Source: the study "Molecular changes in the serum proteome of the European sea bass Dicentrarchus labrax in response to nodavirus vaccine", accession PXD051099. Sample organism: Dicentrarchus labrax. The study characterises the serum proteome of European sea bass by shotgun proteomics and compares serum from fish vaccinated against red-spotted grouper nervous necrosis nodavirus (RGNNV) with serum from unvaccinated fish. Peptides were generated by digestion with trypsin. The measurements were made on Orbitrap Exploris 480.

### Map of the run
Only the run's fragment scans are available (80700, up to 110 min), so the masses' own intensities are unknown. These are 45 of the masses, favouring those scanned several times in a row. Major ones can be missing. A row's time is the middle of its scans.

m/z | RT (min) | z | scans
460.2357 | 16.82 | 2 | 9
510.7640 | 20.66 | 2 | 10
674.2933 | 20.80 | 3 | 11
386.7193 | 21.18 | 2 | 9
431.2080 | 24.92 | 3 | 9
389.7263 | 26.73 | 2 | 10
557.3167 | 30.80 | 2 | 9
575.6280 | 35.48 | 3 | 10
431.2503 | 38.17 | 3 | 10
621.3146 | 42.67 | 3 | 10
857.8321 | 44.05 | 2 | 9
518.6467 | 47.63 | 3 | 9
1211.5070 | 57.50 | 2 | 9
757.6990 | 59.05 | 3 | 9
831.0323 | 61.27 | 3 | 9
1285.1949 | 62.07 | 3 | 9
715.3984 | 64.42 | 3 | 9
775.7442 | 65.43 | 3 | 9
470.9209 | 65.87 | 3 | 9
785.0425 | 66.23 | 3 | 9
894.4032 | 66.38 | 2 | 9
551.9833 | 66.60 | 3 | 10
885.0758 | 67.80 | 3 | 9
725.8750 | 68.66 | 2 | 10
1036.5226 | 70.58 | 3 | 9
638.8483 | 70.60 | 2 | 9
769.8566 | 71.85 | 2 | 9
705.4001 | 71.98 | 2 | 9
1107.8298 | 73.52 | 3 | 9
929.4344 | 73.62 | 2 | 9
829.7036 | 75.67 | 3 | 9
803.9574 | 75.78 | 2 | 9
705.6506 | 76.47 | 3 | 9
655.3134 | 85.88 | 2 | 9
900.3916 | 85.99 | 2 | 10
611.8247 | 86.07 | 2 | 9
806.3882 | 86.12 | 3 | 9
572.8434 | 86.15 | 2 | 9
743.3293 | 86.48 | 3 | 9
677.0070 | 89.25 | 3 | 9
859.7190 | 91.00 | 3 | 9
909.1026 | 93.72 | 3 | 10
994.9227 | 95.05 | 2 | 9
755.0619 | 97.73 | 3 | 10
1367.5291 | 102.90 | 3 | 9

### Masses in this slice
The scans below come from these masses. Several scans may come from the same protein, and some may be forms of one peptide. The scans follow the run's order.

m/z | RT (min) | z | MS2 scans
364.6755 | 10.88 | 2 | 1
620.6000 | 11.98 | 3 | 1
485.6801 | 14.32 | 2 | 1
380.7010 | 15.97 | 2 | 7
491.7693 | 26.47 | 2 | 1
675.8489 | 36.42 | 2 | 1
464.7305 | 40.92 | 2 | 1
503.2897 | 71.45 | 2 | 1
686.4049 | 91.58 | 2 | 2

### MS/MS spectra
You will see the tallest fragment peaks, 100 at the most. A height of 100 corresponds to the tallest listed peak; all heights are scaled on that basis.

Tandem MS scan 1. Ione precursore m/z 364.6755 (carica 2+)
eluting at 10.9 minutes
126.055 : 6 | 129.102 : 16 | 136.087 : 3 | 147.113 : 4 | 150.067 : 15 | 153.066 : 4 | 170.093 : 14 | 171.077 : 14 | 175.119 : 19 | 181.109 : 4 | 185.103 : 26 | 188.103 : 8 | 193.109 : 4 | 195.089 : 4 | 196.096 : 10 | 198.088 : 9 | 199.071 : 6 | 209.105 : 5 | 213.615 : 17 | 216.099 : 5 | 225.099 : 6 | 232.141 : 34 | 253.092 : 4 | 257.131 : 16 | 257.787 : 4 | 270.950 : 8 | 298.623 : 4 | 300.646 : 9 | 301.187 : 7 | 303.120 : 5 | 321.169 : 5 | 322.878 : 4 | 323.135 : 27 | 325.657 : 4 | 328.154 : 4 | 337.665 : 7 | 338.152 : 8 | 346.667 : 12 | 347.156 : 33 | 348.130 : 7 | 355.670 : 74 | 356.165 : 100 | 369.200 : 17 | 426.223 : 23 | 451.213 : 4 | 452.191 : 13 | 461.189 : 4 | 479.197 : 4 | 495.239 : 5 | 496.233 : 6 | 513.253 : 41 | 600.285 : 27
Proposed peptide: QSSGHGR
Confidence: 99%
Lower-ranked matches: none in contention
Source protein: Hornerin (HRNR, Q86YZ3, Homo sapiens), a common contaminant
Peak assignments: 175.119 = y1; 188.103 = a2; 195.089 = internal GH; 198.088 = b2-H2O; 199.071 = b2-NH3; 213.615 = y4^2; 216.099 = b2; 232.141 = y2; 257.131 = y5^2; 300.646 = y6^2; 355.670 = parent-H2O^2; 356.165 = parent-NH3^2; 369.200 = y3; 426.223 = y4; 479.197 = b5-H2O; 495.239 = y5-H2O; 513.253 = y5; 600.285 = y6

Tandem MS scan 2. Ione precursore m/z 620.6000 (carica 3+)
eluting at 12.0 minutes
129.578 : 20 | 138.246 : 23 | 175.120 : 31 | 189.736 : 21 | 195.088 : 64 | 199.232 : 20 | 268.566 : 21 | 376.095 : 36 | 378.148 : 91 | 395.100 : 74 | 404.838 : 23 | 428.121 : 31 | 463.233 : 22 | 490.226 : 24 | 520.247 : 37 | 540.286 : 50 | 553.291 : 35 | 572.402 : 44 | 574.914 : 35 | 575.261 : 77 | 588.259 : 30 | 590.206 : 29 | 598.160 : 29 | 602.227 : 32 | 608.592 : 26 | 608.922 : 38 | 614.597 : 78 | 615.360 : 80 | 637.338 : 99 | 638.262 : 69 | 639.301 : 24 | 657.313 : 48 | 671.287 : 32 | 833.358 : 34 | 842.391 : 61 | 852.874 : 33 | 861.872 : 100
Proposed peptide: HGSGSGHSSSHGQHGSGSGR
Confidence: 90%
Lower-ranked matches: none in contention
Source protein: Hornerin (HRNR, Q86YZ3, Homo sapiens), a common contaminant
Peak assignments: 175.120 = y1; 195.088 = b2; 463.233 = y5; 490.226 = y10^2; 520.247 = y6; 574.914 = y19^3; 614.597 = parent-H2O^3; 639.301 = y7-H2O; 657.313 = y7; 833.358 = y18^2; 842.391 = y9; 852.874 = y19-H2O^2; 861.872 = y19^2

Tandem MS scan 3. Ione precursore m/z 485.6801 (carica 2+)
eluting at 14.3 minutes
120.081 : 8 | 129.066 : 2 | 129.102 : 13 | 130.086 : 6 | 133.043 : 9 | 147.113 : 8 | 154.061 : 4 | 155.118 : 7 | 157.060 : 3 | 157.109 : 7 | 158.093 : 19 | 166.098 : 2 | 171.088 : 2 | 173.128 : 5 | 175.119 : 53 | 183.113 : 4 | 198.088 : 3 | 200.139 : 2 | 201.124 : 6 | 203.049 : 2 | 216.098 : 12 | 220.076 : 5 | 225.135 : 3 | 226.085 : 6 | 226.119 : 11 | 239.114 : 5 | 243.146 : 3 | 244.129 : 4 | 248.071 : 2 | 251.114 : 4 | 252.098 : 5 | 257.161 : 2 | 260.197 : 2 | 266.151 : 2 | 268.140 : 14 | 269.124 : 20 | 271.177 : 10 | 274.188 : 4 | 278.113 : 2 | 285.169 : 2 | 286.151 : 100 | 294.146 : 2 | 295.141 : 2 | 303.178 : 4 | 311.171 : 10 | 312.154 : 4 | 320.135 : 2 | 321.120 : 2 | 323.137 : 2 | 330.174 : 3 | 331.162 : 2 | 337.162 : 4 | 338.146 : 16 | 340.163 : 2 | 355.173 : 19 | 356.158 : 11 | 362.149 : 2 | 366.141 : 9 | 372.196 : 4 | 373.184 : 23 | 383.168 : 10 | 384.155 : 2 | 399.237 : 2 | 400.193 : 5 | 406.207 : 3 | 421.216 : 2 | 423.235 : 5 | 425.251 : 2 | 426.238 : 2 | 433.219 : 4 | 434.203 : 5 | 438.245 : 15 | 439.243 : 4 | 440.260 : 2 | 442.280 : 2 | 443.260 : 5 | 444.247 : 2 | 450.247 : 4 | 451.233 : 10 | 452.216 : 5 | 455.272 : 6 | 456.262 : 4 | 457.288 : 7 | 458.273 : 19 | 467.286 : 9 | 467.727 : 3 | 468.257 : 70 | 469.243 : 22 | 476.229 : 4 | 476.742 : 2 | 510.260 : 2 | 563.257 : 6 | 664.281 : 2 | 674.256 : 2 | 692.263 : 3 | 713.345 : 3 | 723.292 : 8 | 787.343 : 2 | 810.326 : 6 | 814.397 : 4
Proposed peptide: C[Carbamidomethyl]SC[Carbamidomethyl]C[Carbamidomethyl]EVR
Confidence: 90%
Lower-ranked matches: none in contention
Source protein: Si:ch211-183d21.1 (si:ch211-183d21.1, A0A8P4G4I0)
Peak assignments: 133.043 = a1; 157.109 = y1-H2O; 158.093 = y1-NH3; 175.119 = y1; 220.076 = a2; 248.071 = b2; 257.161 = y2-NH3; 274.188 = y2; 362.149 = y5^2; 563.257 = y4; 723.292 = y5; 810.326 = y6

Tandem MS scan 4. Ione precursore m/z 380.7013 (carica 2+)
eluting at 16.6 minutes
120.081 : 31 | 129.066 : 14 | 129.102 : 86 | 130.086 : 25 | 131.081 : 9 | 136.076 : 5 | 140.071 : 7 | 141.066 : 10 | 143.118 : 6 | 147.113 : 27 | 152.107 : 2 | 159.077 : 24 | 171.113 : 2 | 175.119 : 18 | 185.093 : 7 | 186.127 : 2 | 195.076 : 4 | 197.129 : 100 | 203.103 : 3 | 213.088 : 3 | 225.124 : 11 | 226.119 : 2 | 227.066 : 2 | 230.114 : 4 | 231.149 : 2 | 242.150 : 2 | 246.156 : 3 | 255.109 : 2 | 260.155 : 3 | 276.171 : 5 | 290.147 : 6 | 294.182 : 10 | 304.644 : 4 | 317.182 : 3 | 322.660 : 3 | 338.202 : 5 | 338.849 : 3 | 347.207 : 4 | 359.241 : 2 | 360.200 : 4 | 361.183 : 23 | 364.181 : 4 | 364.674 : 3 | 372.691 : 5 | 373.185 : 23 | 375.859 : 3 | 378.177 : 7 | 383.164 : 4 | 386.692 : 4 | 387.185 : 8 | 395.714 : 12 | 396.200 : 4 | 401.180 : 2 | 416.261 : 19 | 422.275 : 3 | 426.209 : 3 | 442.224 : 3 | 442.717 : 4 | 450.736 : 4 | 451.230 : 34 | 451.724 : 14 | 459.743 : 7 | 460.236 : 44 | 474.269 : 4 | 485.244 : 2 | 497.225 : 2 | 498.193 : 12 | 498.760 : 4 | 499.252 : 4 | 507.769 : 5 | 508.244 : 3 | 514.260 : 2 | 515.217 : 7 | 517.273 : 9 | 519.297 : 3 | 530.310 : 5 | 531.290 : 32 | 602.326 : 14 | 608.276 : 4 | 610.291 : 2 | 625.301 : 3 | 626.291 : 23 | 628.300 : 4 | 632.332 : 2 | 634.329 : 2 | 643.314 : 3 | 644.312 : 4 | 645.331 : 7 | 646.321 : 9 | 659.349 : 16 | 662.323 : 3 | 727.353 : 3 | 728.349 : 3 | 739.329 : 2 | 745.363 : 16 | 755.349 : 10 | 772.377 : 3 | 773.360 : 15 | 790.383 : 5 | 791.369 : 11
Proposed peptide: ASADLQR
Confidence: 35%
Lower-ranked matches: QTDGLAR (25%); other (40%)
Peak assignments for the first candidate: 131.081 = a2; 141.066 = b2-H2O; 159.077 = b2; 175.119 = y1; 230.114 = b3; 416.261 = y3; 514.260 = y4-NH3; 531.290 = y4; 602.326 = y5

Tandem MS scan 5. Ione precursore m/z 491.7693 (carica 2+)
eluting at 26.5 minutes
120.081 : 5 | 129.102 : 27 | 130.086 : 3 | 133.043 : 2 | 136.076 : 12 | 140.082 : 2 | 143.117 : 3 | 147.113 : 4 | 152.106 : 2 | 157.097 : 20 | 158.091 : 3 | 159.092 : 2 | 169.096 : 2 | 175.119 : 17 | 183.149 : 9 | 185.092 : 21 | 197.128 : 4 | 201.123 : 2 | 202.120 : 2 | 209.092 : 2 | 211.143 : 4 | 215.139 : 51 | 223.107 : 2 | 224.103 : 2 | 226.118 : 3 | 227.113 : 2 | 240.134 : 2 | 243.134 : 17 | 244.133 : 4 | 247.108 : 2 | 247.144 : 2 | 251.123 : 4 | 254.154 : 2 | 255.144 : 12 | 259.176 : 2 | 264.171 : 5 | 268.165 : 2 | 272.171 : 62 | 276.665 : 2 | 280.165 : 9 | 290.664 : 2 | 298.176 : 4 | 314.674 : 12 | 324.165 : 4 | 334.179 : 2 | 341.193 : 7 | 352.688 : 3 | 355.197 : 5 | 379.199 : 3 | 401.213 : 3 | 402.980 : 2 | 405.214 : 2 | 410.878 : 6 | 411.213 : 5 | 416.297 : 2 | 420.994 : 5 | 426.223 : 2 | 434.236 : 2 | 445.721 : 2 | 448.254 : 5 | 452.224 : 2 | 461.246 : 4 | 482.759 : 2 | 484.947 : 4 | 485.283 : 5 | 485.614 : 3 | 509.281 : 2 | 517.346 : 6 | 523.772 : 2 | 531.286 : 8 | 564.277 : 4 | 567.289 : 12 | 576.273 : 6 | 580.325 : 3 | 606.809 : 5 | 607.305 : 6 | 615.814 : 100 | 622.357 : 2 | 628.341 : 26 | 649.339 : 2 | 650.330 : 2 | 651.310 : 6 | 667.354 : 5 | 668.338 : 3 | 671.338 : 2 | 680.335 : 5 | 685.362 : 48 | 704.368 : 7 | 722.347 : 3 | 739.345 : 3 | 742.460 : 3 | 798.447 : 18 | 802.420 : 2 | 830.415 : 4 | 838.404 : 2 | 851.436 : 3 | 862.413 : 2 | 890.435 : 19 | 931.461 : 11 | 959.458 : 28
Proposed peptide: SPLGPPSATR
Confidence: 99%
Lower-ranked matches: none in contention
Source protein: Si:ch211-183d21.1 (si:ch211-183d21.1, A0A8P4G4I0)
Peak assignments: 157.097 = a2; 158.091 = y1-NH3; 175.119 = y1; 185.092 = b2; 268.165 = internal PLG; 280.165 = b3-H2O; 298.176 = b3; 314.674 = y6^2; 334.179 = y7-H2O^2; 355.197 = b4; 434.236 = y4; 448.254 = y9^2; 482.759 = parent-H2O^2; 531.286 = y5; 628.341 = y6; 667.354 = y7-H2O; 668.338 = y7-NH3; 685.362 = y7; 798.447 = y8

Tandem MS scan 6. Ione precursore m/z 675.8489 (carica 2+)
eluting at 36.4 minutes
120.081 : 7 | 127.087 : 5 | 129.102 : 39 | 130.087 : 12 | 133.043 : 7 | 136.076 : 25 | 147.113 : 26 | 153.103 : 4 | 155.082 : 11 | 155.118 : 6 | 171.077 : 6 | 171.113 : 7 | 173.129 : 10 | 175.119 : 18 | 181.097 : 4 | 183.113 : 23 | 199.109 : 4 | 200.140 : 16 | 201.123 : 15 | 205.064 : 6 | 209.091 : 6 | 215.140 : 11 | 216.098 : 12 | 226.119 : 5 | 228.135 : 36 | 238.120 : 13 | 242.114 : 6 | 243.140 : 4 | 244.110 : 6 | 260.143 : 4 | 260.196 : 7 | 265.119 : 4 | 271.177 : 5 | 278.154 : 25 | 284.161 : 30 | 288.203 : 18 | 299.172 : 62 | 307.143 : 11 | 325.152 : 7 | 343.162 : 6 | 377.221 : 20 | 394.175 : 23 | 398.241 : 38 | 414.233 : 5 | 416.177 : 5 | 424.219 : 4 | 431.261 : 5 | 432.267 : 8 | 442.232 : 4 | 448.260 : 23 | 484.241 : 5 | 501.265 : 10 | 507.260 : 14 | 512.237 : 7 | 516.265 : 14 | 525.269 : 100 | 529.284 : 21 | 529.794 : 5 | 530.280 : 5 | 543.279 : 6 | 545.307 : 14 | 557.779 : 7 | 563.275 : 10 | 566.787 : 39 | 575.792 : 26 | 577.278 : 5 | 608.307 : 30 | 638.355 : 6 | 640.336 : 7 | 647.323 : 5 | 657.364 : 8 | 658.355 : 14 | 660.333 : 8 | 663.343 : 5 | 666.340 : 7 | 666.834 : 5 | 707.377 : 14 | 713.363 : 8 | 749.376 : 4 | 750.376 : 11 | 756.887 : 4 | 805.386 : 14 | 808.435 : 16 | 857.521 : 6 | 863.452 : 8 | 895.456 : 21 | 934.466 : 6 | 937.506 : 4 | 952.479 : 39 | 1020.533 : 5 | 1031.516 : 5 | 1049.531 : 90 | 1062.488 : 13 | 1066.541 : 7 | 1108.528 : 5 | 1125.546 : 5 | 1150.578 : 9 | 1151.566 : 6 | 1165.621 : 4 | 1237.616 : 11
Proposed peptide: ISTPGSTVTISC[Carbamidomethyl]K
Confidence: 99%
Lower-ranked matches: none in contention
Source protein: Ig-like domain-containing protein (A0A8P4G997)
Peak assignments: 127.087 = internal PG-CO; 129.102 = y1-H2O; 130.087 = y1-NH3; 133.043 = C(cam) immonium; 147.113 = y1; 155.082 = internal PG; 171.113 = internal TP-CO; 173.129 = a2; 181.097 = internal TP-H2O; 183.113 = b2-H2O; 199.109 = internal TP; 201.123 = b2; 215.140 = internal TI; 242.114 = internal PGS; 284.161 = b3-H2O; 307.143 = y2; 343.162 = internal STPG; 394.175 = y3; 442.232 = internal PGSTV; 507.260 = y4; 516.265 = y10-H2O^2; 525.269 = y10^2; 543.279 = b6; 566.787 = y11-H2O^2; 575.792 = y11^2; 608.307 = y5; 707.377 = y6; 895.456 = y8; 934.466 = y9-H2O; 952.479 = y9; 1031.516 = y10-H2O; 1049.531 = y10; 1150.578 = y11; 1237.616 = y12

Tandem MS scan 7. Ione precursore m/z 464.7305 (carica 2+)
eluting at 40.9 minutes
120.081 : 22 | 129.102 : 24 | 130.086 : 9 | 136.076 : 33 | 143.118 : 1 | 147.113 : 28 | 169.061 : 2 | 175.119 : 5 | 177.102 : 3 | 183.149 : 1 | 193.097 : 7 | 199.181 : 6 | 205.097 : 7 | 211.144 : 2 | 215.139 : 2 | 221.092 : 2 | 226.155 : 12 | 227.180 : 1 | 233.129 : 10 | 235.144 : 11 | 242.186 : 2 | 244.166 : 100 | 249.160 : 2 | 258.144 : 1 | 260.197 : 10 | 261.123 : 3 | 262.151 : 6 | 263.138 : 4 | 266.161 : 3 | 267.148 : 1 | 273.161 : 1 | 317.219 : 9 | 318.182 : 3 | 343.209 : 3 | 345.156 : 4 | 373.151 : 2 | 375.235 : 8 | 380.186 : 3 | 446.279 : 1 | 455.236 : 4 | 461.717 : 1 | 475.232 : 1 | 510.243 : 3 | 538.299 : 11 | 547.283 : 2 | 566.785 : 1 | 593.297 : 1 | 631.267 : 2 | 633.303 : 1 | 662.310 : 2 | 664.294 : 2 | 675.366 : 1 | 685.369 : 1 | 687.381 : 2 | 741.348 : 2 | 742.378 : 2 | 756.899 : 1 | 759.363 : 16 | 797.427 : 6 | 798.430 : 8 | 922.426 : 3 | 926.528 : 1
Proposed peptide: EGGFYLSR
Confidence: 98%
Lower-ranked matches: none in contention
Source protein: Si:ch211-183d21.1 (si:ch211-183d21.1, A0A8P4G4I0)
Peak assignments: 120.081 = F immonium; 136.076 = Y immonium; 169.061 = b2-H2O; 175.119 = y1; 262.151 = y2; 373.151 = b4-H2O; 375.235 = y3; 538.299 = y4; 685.369 = y5
Probable second peptide in the scan: YVLPYPDRDEK (3+, m/z 465.57): 147.113 = y1; 263.138 = b2; 547.283 = y4; 662.310 = y5; 759.363 = y6; 922.426 = y7

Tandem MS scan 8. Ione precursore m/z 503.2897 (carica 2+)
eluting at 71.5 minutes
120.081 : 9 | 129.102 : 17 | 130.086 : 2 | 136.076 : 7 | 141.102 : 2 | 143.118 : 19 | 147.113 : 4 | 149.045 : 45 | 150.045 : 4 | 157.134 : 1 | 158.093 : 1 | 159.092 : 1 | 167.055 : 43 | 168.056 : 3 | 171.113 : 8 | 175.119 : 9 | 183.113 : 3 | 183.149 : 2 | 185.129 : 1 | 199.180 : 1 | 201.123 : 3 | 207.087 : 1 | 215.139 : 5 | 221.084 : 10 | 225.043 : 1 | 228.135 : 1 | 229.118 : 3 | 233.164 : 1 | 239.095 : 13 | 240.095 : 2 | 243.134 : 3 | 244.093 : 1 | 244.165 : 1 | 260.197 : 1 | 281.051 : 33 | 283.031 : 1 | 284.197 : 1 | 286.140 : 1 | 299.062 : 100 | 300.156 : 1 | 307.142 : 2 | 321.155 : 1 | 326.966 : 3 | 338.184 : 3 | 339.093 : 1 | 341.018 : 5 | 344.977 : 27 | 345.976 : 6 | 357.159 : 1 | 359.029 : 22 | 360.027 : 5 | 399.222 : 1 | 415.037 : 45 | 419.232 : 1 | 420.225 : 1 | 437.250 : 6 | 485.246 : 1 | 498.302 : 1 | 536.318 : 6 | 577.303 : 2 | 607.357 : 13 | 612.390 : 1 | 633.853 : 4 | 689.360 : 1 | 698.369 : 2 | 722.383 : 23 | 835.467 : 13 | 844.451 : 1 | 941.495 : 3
Proposed peptide: GLLDAVVYR
Confidence: 99%
Lower-ranked matches: none in contention
Source protein: Si:ch211-183d21.1 (si:ch211-183d21.1, A0A8P4G4I0)
Peak assignments: 136.076 = Y immonium; 143.118 = a2; 158.093 = y1-NH3; 171.113 = b2; 175.119 = y1; 284.197 = b3; 321.155 = y2-NH3; 338.184 = y2; 399.222 = b4; 420.225 = y3-NH3; 437.250 = y3; 536.318 = y4; 607.357 = y5; 722.383 = y6; 835.467 = y7

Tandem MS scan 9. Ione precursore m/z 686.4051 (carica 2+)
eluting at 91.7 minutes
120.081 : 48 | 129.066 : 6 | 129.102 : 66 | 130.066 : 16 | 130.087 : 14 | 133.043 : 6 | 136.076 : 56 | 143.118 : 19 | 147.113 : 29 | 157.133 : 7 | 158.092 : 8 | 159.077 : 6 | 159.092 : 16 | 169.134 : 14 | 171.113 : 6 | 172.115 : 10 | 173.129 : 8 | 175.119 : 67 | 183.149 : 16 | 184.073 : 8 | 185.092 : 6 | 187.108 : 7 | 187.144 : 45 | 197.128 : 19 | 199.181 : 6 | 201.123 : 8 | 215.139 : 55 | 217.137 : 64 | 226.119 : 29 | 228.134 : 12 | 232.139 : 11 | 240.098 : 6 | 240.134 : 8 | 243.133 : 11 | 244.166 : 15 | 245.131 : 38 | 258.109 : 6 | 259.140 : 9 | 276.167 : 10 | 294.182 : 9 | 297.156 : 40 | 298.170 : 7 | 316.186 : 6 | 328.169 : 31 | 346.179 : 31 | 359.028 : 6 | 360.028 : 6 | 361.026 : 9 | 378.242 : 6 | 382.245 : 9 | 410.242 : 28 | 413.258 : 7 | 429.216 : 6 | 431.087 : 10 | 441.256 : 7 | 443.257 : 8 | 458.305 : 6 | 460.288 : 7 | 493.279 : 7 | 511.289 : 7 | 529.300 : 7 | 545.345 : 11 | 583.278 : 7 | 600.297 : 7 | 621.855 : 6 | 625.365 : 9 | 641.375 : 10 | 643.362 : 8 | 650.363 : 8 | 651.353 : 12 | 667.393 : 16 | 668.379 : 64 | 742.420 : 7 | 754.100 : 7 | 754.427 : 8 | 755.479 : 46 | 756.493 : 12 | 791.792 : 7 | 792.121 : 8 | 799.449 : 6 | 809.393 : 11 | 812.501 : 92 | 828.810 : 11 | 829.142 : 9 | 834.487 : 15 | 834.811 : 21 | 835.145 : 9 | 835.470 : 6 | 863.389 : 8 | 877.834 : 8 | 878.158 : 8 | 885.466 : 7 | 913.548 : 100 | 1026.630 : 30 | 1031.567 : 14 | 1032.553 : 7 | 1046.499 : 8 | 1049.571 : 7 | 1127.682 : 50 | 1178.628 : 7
Proposed peptide: MLTLTGPLSIIGR
Confidence: 99%
Lower-ranked matches: none in contention
Source protein: Superoxide dismutase [Cu-Zn] (sod1, A0A8P4KCX6)
Peak assignments: 158.092 = y1-NH3; 175.119 = y1; 217.137 = a2; 232.139 = y2; 245.131 = b2; 316.186 = internal TLT; 328.169 = b3-H2O; 346.179 = b3; 378.242 = y7^2; 441.256 = b4-H2O; 458.305 = y4; 545.345 = y5; 755.479 = y7; 812.501 = y8; 913.548 = y9; 1026.630 = y10; 1127.682 = y11

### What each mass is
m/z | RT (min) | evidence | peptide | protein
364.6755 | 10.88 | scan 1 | QSSGHGR | HRNR of Homo sapiens, a contaminant
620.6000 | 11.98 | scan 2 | HGSGSGHSSSHGQHGSGSGR | HRNR of Homo sapiens, a contaminant
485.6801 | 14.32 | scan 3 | C[Carbamidomethyl]SC[Carbamidomethyl]C[Carbamidomethyl]EVR | si:ch211-183d21.1
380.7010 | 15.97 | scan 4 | ASADLQR (only a guess) | -
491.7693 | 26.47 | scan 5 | SPLGPPSATR | si:ch211-183d21.1
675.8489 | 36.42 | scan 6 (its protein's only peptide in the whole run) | ISTPGSTVTISC[Carbamidomethyl]K | Ig-like domain-containing protein (A0A8P4G997) (rests on one peptide)
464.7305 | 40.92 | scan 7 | EGGFYLSR | si:ch211-183d21.1
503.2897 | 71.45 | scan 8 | GLLDAVVYR | si:ch211-183d21.1
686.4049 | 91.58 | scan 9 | MLTLTGPLSIIGR | sod1

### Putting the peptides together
- Scans 1 and 2: 2 peptides of Hornerin (HRNR, Q86YZ3, Homo sapiens), a common contaminant. These scans cover residues 761-767 and 2188-2207 of its 2850 residues.
- Scans 3, 5, 7 and 8: 4 peptides of Si:ch211-183d21.1 (si:ch211-183d21.1, A0A8P4G4I0). These scans cover residues 338-345, 496-505, 511-519 and 738-744 of its 926 residues.